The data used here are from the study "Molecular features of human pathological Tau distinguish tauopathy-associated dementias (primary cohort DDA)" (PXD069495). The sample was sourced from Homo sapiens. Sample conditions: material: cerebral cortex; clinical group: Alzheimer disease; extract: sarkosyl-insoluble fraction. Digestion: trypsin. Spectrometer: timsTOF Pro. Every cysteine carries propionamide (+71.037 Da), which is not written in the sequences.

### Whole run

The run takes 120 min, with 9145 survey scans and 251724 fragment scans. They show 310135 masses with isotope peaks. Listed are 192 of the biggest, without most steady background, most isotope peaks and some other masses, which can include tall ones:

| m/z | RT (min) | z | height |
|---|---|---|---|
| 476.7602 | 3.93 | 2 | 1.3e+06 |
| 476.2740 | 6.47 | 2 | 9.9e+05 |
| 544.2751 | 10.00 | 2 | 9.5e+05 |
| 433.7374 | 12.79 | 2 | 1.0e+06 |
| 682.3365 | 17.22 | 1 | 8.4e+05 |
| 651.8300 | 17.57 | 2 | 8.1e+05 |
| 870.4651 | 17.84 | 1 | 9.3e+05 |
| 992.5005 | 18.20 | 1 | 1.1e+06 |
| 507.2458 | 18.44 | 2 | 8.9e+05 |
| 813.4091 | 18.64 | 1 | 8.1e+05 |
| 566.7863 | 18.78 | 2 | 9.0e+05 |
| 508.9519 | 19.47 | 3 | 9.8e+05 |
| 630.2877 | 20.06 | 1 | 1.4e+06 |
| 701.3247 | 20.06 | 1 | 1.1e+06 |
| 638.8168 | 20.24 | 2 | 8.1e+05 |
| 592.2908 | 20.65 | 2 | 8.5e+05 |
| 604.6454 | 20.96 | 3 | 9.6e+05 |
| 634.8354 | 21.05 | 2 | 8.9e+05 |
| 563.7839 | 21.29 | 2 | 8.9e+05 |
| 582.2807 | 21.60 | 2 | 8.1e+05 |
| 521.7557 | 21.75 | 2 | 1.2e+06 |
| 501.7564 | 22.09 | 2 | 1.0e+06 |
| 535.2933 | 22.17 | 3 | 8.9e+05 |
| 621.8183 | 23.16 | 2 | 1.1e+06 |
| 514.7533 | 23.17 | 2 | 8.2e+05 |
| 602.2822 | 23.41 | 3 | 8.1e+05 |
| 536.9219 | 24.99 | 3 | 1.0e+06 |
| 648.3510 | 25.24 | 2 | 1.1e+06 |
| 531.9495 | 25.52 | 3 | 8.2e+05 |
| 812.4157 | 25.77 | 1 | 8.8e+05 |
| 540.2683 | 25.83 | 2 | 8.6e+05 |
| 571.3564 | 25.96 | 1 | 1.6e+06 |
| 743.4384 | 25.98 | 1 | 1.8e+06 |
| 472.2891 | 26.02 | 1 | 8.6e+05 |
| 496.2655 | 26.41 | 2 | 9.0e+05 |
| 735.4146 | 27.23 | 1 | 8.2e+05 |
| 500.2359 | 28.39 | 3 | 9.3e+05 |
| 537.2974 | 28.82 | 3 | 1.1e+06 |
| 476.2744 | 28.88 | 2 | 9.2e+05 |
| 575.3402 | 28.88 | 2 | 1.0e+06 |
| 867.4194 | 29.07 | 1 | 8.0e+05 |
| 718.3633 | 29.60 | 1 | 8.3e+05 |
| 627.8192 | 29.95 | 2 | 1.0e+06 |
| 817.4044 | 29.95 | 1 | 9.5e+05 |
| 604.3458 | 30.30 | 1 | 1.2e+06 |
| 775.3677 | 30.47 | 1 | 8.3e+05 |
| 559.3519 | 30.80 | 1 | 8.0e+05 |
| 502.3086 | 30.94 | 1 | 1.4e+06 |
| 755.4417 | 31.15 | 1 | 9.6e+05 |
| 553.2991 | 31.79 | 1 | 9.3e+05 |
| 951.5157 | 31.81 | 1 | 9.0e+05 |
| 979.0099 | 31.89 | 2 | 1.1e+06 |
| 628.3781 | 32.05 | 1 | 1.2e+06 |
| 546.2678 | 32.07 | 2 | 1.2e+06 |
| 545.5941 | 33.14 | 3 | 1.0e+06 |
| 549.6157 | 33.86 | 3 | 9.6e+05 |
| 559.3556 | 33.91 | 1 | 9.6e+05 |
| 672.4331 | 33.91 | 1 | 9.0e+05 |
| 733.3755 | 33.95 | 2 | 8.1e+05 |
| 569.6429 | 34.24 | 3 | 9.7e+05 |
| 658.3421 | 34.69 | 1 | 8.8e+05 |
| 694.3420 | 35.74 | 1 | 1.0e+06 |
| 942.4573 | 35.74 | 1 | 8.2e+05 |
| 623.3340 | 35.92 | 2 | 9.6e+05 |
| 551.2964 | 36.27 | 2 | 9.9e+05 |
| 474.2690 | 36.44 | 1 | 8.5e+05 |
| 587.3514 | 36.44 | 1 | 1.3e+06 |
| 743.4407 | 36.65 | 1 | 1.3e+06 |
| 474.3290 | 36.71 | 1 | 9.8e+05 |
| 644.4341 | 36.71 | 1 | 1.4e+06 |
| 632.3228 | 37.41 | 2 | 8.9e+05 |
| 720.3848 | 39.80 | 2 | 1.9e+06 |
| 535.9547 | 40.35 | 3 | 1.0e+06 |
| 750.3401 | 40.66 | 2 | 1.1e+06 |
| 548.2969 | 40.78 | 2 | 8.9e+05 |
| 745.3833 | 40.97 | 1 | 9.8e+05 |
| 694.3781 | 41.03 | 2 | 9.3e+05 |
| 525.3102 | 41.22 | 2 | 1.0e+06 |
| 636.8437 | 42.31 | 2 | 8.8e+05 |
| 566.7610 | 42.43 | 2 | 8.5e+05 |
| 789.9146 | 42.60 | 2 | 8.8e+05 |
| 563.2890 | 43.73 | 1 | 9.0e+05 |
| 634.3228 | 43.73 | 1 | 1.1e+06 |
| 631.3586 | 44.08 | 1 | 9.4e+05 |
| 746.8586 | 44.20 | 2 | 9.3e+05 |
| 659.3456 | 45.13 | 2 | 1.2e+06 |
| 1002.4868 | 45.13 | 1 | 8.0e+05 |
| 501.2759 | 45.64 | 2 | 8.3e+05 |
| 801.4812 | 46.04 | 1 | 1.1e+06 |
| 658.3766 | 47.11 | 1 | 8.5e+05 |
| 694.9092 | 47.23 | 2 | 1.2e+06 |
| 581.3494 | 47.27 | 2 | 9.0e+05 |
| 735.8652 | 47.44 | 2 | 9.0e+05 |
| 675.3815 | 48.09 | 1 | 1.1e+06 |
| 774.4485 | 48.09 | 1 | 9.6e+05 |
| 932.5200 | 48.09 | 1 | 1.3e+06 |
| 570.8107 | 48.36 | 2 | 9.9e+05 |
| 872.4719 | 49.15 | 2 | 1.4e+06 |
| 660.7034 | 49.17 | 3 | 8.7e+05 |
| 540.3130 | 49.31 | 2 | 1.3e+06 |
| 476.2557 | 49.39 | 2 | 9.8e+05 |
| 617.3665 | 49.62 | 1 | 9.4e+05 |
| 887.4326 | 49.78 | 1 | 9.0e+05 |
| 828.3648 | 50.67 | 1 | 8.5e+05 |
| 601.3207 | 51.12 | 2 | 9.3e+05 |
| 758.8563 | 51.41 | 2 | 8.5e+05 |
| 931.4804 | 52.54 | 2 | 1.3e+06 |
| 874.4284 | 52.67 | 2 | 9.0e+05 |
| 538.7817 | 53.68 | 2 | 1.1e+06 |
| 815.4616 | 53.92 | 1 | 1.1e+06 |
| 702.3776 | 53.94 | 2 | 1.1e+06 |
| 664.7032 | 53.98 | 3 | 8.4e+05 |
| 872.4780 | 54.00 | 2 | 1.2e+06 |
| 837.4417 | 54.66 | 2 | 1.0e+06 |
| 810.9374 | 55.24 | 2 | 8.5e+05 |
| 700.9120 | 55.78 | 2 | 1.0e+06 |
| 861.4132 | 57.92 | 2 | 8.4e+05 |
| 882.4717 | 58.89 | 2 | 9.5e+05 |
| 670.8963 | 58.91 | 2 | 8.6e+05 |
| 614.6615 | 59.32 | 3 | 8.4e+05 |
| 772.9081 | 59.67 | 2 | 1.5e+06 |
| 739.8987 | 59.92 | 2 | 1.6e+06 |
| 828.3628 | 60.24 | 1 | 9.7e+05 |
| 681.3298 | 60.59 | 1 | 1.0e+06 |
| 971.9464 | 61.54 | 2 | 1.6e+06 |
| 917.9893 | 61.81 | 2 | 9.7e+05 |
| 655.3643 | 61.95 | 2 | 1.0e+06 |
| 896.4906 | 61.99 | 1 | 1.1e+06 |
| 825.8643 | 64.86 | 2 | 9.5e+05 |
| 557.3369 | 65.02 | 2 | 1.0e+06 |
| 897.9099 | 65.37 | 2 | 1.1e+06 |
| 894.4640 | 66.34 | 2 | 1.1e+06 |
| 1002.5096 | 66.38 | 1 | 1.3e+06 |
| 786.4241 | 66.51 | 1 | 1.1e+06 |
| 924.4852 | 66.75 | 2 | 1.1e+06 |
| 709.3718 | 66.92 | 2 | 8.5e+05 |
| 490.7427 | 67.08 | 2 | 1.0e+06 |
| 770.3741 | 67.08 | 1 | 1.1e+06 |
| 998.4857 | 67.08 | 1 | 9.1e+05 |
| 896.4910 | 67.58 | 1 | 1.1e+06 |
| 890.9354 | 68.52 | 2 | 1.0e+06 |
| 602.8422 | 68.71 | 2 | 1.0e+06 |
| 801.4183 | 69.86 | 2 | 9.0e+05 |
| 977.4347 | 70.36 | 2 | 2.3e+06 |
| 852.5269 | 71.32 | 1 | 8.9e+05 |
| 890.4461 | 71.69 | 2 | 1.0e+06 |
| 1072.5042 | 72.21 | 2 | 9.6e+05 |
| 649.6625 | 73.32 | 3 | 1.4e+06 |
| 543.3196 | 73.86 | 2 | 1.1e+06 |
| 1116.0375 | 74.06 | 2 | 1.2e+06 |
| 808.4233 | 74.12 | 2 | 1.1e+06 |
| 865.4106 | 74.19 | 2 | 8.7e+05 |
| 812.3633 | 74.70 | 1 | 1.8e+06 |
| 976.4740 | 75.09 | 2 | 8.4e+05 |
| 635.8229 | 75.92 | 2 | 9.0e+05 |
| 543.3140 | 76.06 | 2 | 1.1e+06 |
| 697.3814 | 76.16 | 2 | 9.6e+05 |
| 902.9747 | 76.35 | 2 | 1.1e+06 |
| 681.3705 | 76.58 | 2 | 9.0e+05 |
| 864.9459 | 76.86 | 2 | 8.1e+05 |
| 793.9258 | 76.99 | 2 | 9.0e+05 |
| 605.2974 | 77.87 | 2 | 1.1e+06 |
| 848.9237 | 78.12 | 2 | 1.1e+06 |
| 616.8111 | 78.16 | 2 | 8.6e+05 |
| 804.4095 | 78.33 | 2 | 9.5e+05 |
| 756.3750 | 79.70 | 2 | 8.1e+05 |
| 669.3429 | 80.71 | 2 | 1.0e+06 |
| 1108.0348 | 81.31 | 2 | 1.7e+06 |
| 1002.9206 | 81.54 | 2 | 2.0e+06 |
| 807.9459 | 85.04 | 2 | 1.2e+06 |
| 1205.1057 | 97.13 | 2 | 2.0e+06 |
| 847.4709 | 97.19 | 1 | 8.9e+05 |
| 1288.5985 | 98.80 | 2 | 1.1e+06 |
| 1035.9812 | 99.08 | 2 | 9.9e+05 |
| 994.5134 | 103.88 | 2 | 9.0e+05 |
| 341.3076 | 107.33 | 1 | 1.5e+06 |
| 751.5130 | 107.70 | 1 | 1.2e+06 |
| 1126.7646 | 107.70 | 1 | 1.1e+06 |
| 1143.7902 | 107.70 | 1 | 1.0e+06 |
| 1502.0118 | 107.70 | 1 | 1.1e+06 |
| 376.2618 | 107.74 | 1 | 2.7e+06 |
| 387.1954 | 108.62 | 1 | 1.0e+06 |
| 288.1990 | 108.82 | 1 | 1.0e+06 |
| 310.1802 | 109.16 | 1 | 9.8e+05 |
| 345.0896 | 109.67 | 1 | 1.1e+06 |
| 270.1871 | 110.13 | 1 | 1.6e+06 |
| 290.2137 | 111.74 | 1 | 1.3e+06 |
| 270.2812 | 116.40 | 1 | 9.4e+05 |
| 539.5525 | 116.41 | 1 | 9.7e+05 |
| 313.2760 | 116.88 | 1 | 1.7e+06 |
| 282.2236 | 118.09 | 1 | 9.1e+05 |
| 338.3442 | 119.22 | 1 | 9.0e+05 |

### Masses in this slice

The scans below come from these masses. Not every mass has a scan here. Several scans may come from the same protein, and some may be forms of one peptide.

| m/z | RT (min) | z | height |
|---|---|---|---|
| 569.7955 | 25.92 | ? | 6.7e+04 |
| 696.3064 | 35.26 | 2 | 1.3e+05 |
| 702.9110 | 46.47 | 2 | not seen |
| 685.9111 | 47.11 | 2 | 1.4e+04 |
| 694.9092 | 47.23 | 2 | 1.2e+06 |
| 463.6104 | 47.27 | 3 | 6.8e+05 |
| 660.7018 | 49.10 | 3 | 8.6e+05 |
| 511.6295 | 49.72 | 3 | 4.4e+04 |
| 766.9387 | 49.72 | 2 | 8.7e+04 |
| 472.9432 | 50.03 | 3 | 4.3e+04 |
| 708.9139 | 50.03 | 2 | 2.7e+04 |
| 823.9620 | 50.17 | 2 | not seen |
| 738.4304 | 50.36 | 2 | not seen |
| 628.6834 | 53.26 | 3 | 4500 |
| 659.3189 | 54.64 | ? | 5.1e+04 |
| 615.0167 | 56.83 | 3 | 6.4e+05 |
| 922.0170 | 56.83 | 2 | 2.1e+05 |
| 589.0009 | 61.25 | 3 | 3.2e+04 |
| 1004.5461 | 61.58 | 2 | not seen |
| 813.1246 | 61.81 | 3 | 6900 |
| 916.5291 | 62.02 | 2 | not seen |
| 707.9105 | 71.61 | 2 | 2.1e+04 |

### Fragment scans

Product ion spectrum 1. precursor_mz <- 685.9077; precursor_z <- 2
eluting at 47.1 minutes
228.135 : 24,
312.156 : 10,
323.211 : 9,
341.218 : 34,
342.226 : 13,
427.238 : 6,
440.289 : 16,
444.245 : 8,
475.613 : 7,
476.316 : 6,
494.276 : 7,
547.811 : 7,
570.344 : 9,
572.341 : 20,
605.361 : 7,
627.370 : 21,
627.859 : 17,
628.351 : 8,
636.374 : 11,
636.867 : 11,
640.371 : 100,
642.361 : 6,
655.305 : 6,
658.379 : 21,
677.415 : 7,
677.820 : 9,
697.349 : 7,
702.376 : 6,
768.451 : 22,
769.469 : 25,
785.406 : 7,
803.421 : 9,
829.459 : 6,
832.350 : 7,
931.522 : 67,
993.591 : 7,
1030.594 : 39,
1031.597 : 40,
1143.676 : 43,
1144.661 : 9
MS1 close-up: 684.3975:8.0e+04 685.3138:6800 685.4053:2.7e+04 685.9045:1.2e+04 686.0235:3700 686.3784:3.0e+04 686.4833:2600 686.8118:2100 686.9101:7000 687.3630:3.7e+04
Identified fragments: y4 at 444.245; y6 +PV at 640.371; y7 +K at 768.451; y8 +Y at 931.522; y9 +V at 1030.594; y10 +I at 1143.676; y10^2 at 572.341; y11^2 +Q at 636.374; b2 +VQ at 228.135; b3 +I at 341.218; b4 +V at 440.289; y11-H2O^2 at 627.370; y11-NH3^2 at 627.859; b3-H2O at 323.211; int(PVD) at 312.156; y9+i at 1031.597
Assignment: VQIVYKPVDLS[Dehydrated]K (confidence 0.45); alternatively VQIVYKPVD[Dehydrated]LSK (confidence 0.40)
Same sequence; the site is what is uncertain.
From: Microtubule-associated protein tau (MAPT, P10636)

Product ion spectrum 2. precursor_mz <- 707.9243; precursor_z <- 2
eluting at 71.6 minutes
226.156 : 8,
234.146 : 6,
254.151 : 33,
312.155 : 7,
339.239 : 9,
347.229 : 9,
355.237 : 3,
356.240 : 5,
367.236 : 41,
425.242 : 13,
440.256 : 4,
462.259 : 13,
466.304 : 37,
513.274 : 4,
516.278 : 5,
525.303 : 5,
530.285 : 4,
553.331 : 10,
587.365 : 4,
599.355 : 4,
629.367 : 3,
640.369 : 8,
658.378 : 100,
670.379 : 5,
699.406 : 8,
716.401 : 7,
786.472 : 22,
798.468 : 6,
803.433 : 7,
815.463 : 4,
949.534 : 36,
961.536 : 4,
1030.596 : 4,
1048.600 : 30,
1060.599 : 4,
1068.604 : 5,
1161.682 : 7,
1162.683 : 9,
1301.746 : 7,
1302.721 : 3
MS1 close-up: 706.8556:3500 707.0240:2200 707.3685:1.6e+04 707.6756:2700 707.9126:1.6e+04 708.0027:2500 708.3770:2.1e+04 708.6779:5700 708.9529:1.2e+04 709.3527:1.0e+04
Identified fragments: y2 +SK at 234.146; y3 +L at 347.229; y4 +D at 462.259; y6 +PV at 658.378; y7 +K at 786.472; y8 +Y at 949.534; y9 +V at 1048.600; y10 +I at 1161.682; b2 +[Delta:H(2)C(2)]-VQ at 254.151; b3 +I at 367.236; b4 +V at 466.304; b5 +Y at 629.367; b9 at 1068.604; y6-H2O at 640.369; y9-H2O at 1030.596; a2 at 226.156; a3 at 339.239; p-NH3^2 at 699.406; int(PVD) at 312.155; int(PVDL) at 425.242; y10+i at 1162.683
Assignment: [Delta:H(2)C(2)]-VQIVYKPVDLSK (confidence 0.90)
From: Microtubule-associated protein tau (MAPT, P10636)

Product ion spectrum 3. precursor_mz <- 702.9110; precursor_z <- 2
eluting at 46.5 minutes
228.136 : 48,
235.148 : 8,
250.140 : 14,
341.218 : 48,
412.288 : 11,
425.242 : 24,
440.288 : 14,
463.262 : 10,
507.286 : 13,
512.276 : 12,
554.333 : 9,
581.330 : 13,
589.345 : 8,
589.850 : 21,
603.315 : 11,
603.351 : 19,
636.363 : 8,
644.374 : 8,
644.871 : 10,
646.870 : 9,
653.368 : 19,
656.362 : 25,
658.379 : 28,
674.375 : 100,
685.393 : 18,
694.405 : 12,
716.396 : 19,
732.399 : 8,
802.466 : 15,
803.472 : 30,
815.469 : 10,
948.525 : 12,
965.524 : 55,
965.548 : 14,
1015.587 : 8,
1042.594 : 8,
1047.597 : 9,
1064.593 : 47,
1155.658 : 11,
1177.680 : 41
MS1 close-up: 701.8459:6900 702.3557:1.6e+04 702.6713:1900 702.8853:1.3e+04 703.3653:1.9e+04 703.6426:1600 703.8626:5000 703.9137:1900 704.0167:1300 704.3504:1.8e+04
Identified fragments: nothing assigned
Assignment: none found

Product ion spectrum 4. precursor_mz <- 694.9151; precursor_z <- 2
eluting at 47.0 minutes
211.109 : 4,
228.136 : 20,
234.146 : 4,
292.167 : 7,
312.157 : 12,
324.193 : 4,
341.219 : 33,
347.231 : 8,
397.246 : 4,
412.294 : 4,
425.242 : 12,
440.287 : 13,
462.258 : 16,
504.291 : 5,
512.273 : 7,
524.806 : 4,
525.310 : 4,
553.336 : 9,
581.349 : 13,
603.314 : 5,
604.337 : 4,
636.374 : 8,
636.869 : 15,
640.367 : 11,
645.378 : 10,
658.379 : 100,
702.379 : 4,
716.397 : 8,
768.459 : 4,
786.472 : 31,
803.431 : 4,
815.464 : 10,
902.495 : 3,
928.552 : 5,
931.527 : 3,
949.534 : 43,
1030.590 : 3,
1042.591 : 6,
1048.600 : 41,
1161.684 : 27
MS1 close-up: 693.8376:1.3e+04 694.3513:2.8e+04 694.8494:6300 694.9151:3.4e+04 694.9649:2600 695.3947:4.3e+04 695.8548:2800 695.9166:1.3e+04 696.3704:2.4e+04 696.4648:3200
Compared with scan 2, this peptide measures about 26.02 Da lighter. Recurring here: scan 2's y2, y3, y4, y6, y7, y8, y9 and y10. Shifted by that mass: scan 2's b2 to 228.136, b3 to 341.219, b4 to 440.287, b9 to 1042.591.
Identified fragments: y2 +SK at 234.146; y3 +L at 347.231; y4 +D at 462.258; y6 +PV at 658.379; y7 +K at 786.472; y8 +Y at 949.534; y9 +V at 1048.600; y9^2 at 524.806; y10 +I at 1161.684; y10^2 at 581.349; y11^2 +Q at 645.378; b2 +VQ at 228.136; b3 +I at 341.219; b4 +V at 440.287; b9 at 1042.591; y6-H2O at 640.367; y7-H2O at 768.459; y8-H2O at 931.527; y9-H2O at 1030.590; y11-H2O^2 at 636.374; y11-NH3^2 at 636.869; b2-NH3 at 211.109; b3-NH3 at 324.193; a4 at 412.294; int(YK) at 292.167; int(PVD) at 312.157; int(PVDL) at 425.242; int(PVDLS) at 512.273; y9^2+i at 525.310
Assignment: VQIVYKPVDLSK (confidence 0.99)
From: Microtubule-associated protein tau (MAPT, P10636)

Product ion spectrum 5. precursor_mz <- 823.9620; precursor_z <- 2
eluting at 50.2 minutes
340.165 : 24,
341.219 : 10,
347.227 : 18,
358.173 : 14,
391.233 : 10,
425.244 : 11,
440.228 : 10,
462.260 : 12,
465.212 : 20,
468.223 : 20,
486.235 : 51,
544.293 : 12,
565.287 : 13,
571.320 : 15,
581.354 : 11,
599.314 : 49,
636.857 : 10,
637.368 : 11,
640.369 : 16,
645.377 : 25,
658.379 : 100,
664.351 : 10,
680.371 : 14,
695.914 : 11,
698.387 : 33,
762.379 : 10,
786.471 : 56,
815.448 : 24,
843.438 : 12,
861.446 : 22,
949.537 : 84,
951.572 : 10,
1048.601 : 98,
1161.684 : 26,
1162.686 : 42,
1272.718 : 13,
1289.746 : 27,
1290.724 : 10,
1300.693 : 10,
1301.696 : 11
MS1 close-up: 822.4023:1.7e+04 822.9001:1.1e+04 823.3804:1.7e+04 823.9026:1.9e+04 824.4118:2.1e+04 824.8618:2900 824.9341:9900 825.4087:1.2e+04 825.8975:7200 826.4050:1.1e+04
Relative to scan 4, the neutral mass is about 258.09 Da heavier. The peaks in common include scan 4's y4, y6, y7, y8, y9, y10, y10^2 and y11^2. Shifted by that mass: that scan's b2 to 486.235 (b6 here), b3 to 599.314 (b7 here), b4 to 698.387 (b8 here), b9 to 1300.693 (b13 here).
Identified fragments: y3 +LSK at 347.227; y4 +D at 462.260; y6 +PV at 658.379; y7 +K at 786.471; y8 +Y at 949.537; y9 +V at 1048.601; y10 +I at 1161.684; y10^2 at 581.354; y11 +Q at 1289.746; y11^2 at 645.377; b5 at 358.173; b6 +Q at 486.235; b7 +I at 599.314; b8 +V at 698.387; b9 +Y at 861.446; b13 at 1300.693; y5-NH3 at 544.293; y6-H2O at 640.369; y11-NH3 at 1272.718; y11-NH3^2 at 636.857; b5-H2O at 340.165; b6-H2O at 468.223; b8-H2O at 680.371; b9-H2O at 843.438; a7 at 571.320; p-NH3^2 at 815.448; int(VQI) at 341.219; int(VYK) at 391.233; b13+i at 1301.696
Assignment: GGGSVQIVYKPVDLSK (confidence 0.99)
From: Microtubule-associated protein tau (MAPT, P10636)

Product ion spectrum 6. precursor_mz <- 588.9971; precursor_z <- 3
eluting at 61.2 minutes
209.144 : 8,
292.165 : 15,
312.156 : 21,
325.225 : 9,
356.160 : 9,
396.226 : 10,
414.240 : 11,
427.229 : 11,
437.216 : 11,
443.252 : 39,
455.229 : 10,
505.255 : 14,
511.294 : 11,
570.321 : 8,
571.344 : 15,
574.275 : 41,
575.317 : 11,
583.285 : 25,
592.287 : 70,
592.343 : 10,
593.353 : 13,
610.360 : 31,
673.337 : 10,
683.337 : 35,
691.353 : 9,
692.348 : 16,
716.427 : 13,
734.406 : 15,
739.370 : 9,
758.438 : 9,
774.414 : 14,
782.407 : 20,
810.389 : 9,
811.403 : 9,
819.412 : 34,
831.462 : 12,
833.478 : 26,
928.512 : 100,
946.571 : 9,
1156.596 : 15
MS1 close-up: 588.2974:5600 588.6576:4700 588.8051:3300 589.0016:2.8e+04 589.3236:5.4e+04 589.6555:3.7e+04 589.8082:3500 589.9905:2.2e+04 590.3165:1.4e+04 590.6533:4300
Identified fragments: y4 at 443.252; y5 +K at 571.344; y6 +Y at 734.406; y7 +V at 833.478; y8 +I at 946.571; b6 at 505.255; b7 +S at 592.287; b8 +V at 691.353; b9 +Q at 819.412; b7-H2O at 574.275; b8-H2O at 673.337; a2 at 209.144; int(PVD) at 312.156; int(KPV) at 325.225; int(PGGGS) at 356.160; int(PGGGSV) at 455.229
Assignment: HVPGGGSVQIVYKPVDL (confidence 0.99)
From: Microtubule-associated protein tau (MAPT, P10636)

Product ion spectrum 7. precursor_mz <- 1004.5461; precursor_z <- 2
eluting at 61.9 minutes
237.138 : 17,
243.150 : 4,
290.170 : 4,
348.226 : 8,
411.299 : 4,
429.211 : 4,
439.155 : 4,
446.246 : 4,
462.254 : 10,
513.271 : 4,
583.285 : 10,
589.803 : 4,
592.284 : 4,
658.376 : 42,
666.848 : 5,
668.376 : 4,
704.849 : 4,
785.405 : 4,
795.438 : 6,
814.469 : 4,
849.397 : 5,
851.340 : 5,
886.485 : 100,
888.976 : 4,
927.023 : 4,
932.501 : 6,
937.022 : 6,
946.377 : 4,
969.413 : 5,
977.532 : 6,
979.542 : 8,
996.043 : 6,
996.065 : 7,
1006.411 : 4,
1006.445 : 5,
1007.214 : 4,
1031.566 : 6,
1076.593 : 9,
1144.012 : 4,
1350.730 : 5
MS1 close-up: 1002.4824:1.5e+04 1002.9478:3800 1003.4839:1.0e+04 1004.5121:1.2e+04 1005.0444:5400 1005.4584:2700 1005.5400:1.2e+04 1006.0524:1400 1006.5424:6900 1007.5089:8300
Identified fragments: y4 at 462.254; y6 +PV at 658.376; y7 +K[Formyl] at 814.469; y8 +Y at 977.532; y9 +V at 1076.593; y17^2 at 886.485; b2 +HV at 237.138; b7 at 592.284; b10 +VQI at 932.501; b11 +V at 1031.566; b13 +YK[Formyl] at 1350.730; y18-H2O^2 at 927.023; b13-H2O^2 at 666.848; p-NH3^2 at 996.043
Assignment: HVPGGGSVQIVYK[Formyl]PVDLSK (confidence 0.40)
From: Microtubule-associated protein tau (MAPT, P10636), if the peptide is right

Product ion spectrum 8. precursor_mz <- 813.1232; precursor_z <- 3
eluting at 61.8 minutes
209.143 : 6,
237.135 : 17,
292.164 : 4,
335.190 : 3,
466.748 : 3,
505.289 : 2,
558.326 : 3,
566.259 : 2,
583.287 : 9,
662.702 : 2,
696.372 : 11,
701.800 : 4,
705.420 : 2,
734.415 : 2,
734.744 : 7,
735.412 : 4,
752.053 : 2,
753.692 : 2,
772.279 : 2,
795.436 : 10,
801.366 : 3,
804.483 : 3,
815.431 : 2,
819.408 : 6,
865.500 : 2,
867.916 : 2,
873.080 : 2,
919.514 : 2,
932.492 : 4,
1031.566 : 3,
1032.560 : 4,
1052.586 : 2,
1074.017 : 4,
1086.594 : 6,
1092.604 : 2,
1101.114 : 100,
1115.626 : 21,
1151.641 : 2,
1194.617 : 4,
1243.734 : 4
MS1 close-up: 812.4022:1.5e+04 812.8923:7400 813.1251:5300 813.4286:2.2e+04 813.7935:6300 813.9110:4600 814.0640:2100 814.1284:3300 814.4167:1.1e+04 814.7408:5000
Identified fragments: y3 +TSK at 335.190; y7 at 804.483; y8 +D at 919.514; y10 +PV at 1115.626; y10^2 at 558.326; y11 +K at 1243.734; y20^2 at 1052.586; y21^2 +P at 1101.114; y21^3 at 734.415; b2 +HV at 237.135; b9 at 819.408; b10 +I at 932.492; b10^2 at 466.748; b11 +V at 1031.566; b12 +Y at 1194.617; y15-NH3^2 at 865.500; y21-NH3^2 at 1092.604; a2 at 209.143; int(YK) at 292.164; b11+i at 1032.560
Assignment: HVPGGGSVQIVYKPVDLSK[Acetyl]VTSK (confidence 0.35)
From: Microtubule-associated protein tau (MAPT, P10636), if the peptide is right

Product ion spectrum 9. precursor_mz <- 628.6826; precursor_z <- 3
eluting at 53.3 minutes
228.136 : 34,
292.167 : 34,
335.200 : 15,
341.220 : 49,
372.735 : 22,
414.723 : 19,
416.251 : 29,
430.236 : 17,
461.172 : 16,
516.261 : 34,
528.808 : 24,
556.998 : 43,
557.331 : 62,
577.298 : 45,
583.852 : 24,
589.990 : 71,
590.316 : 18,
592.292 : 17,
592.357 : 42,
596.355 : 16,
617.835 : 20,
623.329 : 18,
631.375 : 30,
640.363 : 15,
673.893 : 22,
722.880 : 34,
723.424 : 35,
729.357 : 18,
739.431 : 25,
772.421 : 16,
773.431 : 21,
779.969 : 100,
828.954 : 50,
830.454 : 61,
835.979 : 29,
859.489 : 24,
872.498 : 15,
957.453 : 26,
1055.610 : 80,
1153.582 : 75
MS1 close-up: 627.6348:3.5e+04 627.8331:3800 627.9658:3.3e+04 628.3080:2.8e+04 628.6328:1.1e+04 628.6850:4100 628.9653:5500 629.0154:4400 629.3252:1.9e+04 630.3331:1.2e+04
Identified fragments: y6 at 729.357; y10 at 1153.582; y10^2 at 577.298; y12^2 +YK at 722.880; y13^2 +V at 772.421; y14^2 +I at 828.954; b2 +VQ at 228.136; b3 +I at 341.220; y4-H3PO4 at 416.251; y6-H3PO4 at 631.375; y7-H3PO4^2 at 372.735; y8-H3PO4 at 859.489; y10-H3PO4 at 1055.610; y11-H3PO4^2 at 592.357; y12-H3PO4^2 at 673.893; y13-H3PO4^2 at 723.424; y14-H3PO4^2 at 779.969; int(YK) at 292.167
Assignment: VQIVYKPVDLSKVTS[Phospho]K (confidence 0.40); alternatively VQIVYKPVDLS[Phospho]KVTSK (confidence 0.30); alternatively VQIVYKPVDLSKVT[Phospho]SK (confidence 0.25)
Same sequence; the site is what is uncertain.
From: Microtubule-associated protein tau (MAPT, P10636)

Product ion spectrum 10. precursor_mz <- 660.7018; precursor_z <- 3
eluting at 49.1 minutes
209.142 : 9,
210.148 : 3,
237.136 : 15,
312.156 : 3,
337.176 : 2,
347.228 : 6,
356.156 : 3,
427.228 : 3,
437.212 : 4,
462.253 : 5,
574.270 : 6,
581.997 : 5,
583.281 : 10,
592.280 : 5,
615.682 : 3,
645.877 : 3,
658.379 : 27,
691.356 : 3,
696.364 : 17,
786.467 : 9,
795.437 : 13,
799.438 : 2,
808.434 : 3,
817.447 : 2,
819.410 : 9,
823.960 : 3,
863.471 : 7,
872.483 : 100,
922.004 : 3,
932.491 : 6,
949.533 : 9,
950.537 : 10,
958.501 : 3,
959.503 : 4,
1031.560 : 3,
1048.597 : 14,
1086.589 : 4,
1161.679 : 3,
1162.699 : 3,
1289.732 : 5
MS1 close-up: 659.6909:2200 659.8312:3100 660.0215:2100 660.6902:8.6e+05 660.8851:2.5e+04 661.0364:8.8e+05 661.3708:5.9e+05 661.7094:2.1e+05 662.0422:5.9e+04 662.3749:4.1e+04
Compared with scan 6, the neutral mass is about 215.11 Da heavier. Recurring here: scan 6's b7, b8 and b9. Shifted by that mass: scan 6's y4 to 658.379 (y6 here), y5 to 786.467 (y7 here), y6 to 949.533 (y8 here), y7 to 1048.597 (y9 here), y8 to 1161.679 (y10 here).
Identified fragments: y3 +LSK at 347.228; y4 +D at 462.253; y6 +PV at 658.379; y7 +K at 786.467; y8 +Y at 949.533; y9 +V at 1048.597; y10 +I at 1161.679; y11 +Q at 1289.732; y15^2 at 795.437; y16^2 +G at 823.960; y17^2 +P at 872.483; y18^2 +V at 922.004; b2 +HV at 237.136; b7 at 592.280; b8 +V at 691.356; b9 +Q at 819.410; b10 +I at 932.491; b11 +V at 1031.560; b16^2 at 817.447; y17-H2O^2 at 863.471; b7-H2O at 574.270; b8-H2O^2 at 337.176; b16-H2O^2 at 808.434; a2 at 209.142; int(PVD) at 312.156; int(PGGGS) at 356.156; y8+i at 950.537
Assignment: HVPGGGSVQIVYKPVDLSK (confidence 0.99)
From: Microtubule-associated protein tau (MAPT, P10636)

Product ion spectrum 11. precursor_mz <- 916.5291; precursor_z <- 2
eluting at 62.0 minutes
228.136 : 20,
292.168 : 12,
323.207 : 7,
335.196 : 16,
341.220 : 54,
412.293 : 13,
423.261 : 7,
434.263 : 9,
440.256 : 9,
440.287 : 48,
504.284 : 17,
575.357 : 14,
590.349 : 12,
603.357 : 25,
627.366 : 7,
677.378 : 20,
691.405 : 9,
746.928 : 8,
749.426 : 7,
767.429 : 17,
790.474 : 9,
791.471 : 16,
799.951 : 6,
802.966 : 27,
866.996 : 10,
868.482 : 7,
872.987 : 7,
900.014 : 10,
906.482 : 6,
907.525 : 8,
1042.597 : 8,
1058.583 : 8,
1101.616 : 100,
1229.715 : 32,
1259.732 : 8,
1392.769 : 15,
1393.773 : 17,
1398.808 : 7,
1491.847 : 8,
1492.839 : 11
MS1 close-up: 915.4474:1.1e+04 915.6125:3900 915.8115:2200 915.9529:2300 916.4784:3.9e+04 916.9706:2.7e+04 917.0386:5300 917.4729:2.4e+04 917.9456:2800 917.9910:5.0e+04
Compared with scan 4, this peptide measures about 443.23 Da heavier. The peaks in common include that scan's b2, b3, b4 and b9. Shifted by that mass: scan 4's y2 to 677.378 (y6 here), y3 to 790.474 (y7 here), y6 to 1101.616 (y10 here), y7 to 1229.715 (y11 here), y8 to 1392.769 (y12 here).
Identified fragments: y3 +TSK at 335.196; y4 +V at 434.263; y5 +K[Formyl] at 590.349; y6 +S at 677.378; y7 +L at 790.474; y10 +PVD at 1101.616; y11 +K at 1229.715; y12 +Y at 1392.769; y13 +V at 1491.847; y14^2 +I at 802.966; y15^2 +Q at 866.996; b2 +VQ at 228.136; b3 +I at 341.220; b4 +V at 440.287; b5 +Y at 603.357; b9 at 1042.597; b12 +LSK[Formyl] at 1398.808; b13^2 +V at 749.426; b14^2 +T at 799.951; b3-H2O at 323.207; b4-NH3 at 423.261; a4 at 412.293; a5 at 575.357; p-H2O^2 at 907.525; int(YK) at 292.168; int(QIVY) at 504.284; y12+i at 1393.773; y13+i at 1492.839
Assignment: VQIVYKPVDLSK[Formyl]VTSK (confidence 0.70); alternatively VQIVYKPVDLS[Formyl]KVTSK (confidence 0.20)
Same sequence; the site is what is uncertain.
From: Microtubule-associated protein tau (MAPT, P10636)

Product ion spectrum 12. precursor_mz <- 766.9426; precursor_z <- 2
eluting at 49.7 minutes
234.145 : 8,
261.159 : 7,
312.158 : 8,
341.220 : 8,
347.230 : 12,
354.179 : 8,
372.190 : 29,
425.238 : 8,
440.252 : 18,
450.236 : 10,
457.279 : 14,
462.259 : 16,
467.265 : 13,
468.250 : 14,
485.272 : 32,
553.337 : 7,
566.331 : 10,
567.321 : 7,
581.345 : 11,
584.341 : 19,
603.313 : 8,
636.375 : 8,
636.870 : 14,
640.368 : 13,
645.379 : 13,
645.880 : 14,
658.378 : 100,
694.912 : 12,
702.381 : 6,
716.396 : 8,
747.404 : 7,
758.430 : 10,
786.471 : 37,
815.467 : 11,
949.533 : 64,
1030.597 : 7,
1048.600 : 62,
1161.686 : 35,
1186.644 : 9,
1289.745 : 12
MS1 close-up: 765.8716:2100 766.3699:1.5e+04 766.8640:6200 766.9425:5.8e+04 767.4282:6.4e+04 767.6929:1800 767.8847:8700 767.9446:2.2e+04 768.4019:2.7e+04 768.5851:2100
Compared with scan 5, the neutral mass is about 114.04 Da lighter. Shared peaks include that scan's y6, y7, y8, y9, y10, y10^2, y11 and y11^2. Moved by the same mass: that scan's b6 to 372.190 (b4 here), b7 to 485.272 (b5 here), b8 to 584.341 (b6 here), b9 to 747.404 (b7 here), b13 to 1186.644 (b11 here).
Identified fragments: y2 +SK at 234.145; y3 +L at 347.230; y4 +D at 462.259; y6 +PV at 658.378; y7 +K at 786.471; y8 +Y at 949.533; y9 +V at 1048.600; y10 +I at 1161.686; y10^2 at 581.345; y11 +Q at 1289.745; y11^2 at 645.379; y12^2 +V at 694.912; b4 at 372.190; b5 +I at 485.272; b6 +V at 584.341; b7 +Y at 747.404; b11 at 1186.644; y6-H2O at 640.368; y9-H2O at 1030.597; y11-H2O^2 at 636.375; y11-NH3^2 at 636.870; b4-H2O at 354.179; b5-H2O at 467.265; b5-NH3 at 468.250; b6-H2O at 566.331; b6-NH3 at 567.321; a5 at 457.279; p-NH3^2 at 758.430; int(PVD) at 312.158; int(VQI) at 341.220; int(PVDL) at 425.238; int(KPVD) at 440.252; y11^2+i at 645.880
Assignment: GSVQIVYKPVDLSK (confidence 0.99)
From: Microtubule-associated protein tau (MAPT, P10636)

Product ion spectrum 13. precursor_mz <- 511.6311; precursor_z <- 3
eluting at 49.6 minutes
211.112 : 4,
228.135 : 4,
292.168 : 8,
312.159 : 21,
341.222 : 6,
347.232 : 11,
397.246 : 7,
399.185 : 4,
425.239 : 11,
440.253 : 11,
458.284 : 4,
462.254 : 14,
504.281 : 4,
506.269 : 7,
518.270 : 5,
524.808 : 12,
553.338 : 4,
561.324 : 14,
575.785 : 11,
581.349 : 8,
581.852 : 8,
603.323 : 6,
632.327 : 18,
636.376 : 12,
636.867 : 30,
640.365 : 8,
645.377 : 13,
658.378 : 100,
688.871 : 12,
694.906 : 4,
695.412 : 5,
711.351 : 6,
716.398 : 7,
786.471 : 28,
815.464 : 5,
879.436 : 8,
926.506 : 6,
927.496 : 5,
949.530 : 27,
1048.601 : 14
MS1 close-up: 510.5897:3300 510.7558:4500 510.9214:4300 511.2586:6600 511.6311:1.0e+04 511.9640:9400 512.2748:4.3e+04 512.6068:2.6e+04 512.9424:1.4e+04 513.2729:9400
Same neutral mass as scan 12, at another charge and at about the same time. The peaks in common include scan 12's y4, y6, y7, y8, y9, y10^2, y11^2 and y12^2.
Identified fragments: y3 +LSK at 347.232; y4 +D at 462.254; y5 +V at 561.324; y6 +P at 658.378; y7 +K at 786.471; y8 +Y at 949.530; y9 +V at 1048.601; y9^2 at 524.808; y10^2 +I at 581.349; y11^2 +Q at 645.377; y12^2 +V at 694.906; y6-H2O at 640.365; y11-H2O^2 at 636.376; y11-NH3^2 at 636.867; int(VQ) at 228.135; int(YK) at 292.168; int(PVDL) at 425.239; int(KPVD) at 440.253; int(QIVY) at 504.281; y10^2+i at 581.852; y12^2+i at 695.412
Assignment: GSVQIVYKPVDLSK (confidence 0.99)
From: Microtubule-associated protein tau (MAPT, P10636)

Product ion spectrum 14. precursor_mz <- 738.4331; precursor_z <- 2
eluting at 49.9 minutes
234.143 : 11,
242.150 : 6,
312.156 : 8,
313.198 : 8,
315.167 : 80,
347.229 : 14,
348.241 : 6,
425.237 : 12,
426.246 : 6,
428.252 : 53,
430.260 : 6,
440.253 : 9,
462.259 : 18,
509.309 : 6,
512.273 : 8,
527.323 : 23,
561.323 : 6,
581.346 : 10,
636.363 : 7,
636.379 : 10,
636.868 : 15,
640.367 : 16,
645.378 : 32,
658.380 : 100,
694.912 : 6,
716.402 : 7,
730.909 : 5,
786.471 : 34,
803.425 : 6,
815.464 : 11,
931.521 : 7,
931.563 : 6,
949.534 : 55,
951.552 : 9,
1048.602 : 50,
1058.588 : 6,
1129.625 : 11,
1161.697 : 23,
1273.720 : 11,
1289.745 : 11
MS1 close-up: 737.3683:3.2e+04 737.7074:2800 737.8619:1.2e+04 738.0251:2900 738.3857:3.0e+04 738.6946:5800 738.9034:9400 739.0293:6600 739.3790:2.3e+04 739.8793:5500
Against scan 12, the neutral mass is about 57.02 Da lighter. Shared peaks include that scan's y7, y8, y9, y10, y10^2, y11, y11^2 and y12^2. Moved by the same mass: scan 12's b4 to 315.167 (b3 here), b5 to 428.252 (b4 here), b6 to 527.323 (b5 here), b11 to 1129.625 (b10 here).
Identified fragments: y2 +SK at 234.143; y3 +L at 347.229; y4 +D at 462.259; y5 +V at 561.323; y6 +P at 658.380; y7 +K at 786.471; y8 +Y at 949.534; y9 +V at 1048.602; y10 +I at 1161.697; y10^2 at 581.346; y11 +Q at 1289.745; y11^2 at 645.378; y12^2 +V at 694.912; b3 +SVQ at 315.167; b4 +I at 428.252; b5 +V at 527.323; b10 at 1129.625; y6-H2O at 640.367; y8-H2O at 931.521; y11-H2O^2 at 636.379; y11-NH3^2 at 636.868; b5-H2O at 509.309; int(QI) at 242.150; int(PVD) at 312.156; int(PVDL) at 425.237; int(KPVD) at 440.253; int(PVDLS) at 512.273
Assignment: SVQIVYKPVDLSK (confidence 0.99)
From: Microtubule-associated protein tau (MAPT, P10636)

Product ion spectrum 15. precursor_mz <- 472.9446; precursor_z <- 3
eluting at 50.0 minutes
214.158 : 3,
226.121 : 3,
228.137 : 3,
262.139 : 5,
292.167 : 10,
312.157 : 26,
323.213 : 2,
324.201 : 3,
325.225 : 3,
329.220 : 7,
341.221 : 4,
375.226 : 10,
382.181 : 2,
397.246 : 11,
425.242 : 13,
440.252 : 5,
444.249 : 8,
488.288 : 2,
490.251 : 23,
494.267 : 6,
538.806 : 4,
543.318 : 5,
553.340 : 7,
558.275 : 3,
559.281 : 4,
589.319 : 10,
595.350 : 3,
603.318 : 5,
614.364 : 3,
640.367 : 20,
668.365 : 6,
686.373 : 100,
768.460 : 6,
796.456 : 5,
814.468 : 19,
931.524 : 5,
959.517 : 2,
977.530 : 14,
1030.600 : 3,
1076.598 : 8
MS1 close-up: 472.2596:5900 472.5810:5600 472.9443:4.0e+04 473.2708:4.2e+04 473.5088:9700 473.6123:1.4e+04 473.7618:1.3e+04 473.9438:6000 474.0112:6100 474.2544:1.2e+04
Compared with scan 4, this peptide measures about 28.00 Da heavier. The peaks in common include scan 4's b2 and b3. Shifted by that mass: that scan's y2 to 262.139, y3 to 375.226, y4 to 490.251, y6 to 686.373, y7 to 814.468.
Identified fragments: y2 +S[Formyl]K at 262.139; y3 +L at 375.226; y4 +D at 490.251; y5 +V at 589.319; y6 +P at 686.373; y7 +K at 814.468; y8 +Y at 977.530; y9 +V at 1076.598; y9^2 at 538.806; y10^2 +I at 595.350; b2 +VQ at 228.137; b3 +I at 341.221; y6-H2O at 668.365; y7-H2O at 796.456; y8-H2O at 959.517; b3-H2O at 323.213; int(YK) at 292.167; int(PVD) at 312.157; int(KPV) at 325.225; int(PVDL) at 425.242; int(KPVD) at 440.252; int(VYKP) at 488.288
Assignment: VQIVYKPVDLS[Formyl]K (confidence 0.90)
From: Microtubule-associated protein tau (MAPT, P10636)

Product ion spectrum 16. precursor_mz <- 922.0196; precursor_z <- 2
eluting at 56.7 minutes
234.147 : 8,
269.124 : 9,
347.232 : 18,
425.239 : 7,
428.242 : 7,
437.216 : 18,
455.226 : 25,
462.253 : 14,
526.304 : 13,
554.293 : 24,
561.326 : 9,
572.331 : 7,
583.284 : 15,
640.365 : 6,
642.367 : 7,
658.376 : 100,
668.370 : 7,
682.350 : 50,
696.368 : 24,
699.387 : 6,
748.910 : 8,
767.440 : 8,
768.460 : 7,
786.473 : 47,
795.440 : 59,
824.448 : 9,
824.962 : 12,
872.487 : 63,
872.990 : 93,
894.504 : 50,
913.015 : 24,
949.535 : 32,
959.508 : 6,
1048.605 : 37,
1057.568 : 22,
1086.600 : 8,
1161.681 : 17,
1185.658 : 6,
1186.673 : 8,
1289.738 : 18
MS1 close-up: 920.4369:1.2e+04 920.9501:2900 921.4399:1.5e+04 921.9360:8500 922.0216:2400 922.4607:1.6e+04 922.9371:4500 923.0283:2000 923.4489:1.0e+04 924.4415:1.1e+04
Compared with scan 10, this peptide measures about 137.06 Da lighter. Shared peaks include scan 10's y4, y6, y7, y8, y9, y10, y11 and y17^2. Shifted by that mass: scan 10's b7 to 455.226 (b6 here), b8 to 554.293 (b7 here), b9 to 682.350 (b8 here), b10 to 795.440 (b9 here), b11 to 894.504 (b10 here).
Identified fragments: y2 +SK at 234.147; y3 +L at 347.232; y4 +D at 462.253; y5 +V at 561.326; y6 +P at 658.376; y7 +K at 786.473; y8 +Y at 949.535; y9 +V at 1048.605; y10 +I at 1161.681; y11 +Q at 1289.738; y17^2 at 872.487; b6 at 455.226; b7 +V at 554.293; b8 +Q at 682.350; b9 +I at 795.440; b10 +V at 894.504; b11 +Y at 1057.568; b12 +K at 1185.658; b15^2 +PVD at 748.910; y6-H2O at 640.365; y7-H2O at 768.460; y10-H2O^2 at 572.331; b6-H2O at 437.216; a9 at 767.440; p-H2O^2 at 913.015; int(PGGG) at 269.124; int(PVDL) at 425.239; y17^2+i at 872.990
Assignment: VPGGGSVQIVYKPVDLSK (confidence 0.99)
From: Microtubule-associated protein tau (MAPT, P10636)

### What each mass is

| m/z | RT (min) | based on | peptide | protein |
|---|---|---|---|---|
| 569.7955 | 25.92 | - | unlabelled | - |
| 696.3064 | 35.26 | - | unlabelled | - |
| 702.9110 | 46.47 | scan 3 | unlabelled | - |
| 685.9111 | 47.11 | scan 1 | VQIVYKPVDLS[Dehydrated]K (site uncertain) | MAPT |
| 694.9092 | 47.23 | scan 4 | VQIVYKPVDLSK | MAPT |
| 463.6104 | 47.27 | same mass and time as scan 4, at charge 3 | VQIVYKPVDLSK | MAPT |
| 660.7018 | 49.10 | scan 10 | HVPGGGSVQIVYKPVDLSK | MAPT |
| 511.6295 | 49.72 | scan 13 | GSVQIVYKPVDLSK | MAPT |
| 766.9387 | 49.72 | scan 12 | GSVQIVYKPVDLSK | MAPT |
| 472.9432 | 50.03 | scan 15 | VQIVYKPVDLS[Formyl]K | MAPT |
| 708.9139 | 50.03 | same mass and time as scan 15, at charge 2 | VQIVYKPVDLS[Formyl]K | MAPT |
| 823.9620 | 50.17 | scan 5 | GGGSVQIVYKPVDLSK | MAPT |
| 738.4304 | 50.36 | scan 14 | SVQIVYKPVDLSK | MAPT |
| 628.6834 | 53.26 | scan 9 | VQIVYKPVDLSKVTS[Phospho]K (site uncertain) | MAPT |
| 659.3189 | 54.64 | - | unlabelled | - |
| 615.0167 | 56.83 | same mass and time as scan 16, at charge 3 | VPGGGSVQIVYKPVDLSK | MAPT |
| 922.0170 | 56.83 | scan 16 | VPGGGSVQIVYKPVDLSK | MAPT |
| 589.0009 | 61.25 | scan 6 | HVPGGGSVQIVYKPVDL | MAPT |
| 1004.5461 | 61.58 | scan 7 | HVPGGGSVQIVYK[Formyl]PVDLSK (only a guess) | MAPT, if the peptide is right |
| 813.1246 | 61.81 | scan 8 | HVPGGGSVQIVYKPVDLSK[Acetyl]VTSK (only a guess) | MAPT, if the peptide is right |
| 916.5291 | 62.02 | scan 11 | VQIVYKPVDLSK[Formyl]VTSK (site uncertain) | MAPT |
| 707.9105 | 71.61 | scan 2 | [Delta:H(2)C(2)]-VQIVYKPVDLSK | MAPT |

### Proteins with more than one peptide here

- Scans 1, 2, 4, 5, 6, 9, 10, 11, 12, 13, 14, 15 and 16: 8 peptides of Microtubule-associated protein tau (MAPT, P10636). These scans cover residues 616-638 of its 758 residues. Scans 7 and 8 may belong here too.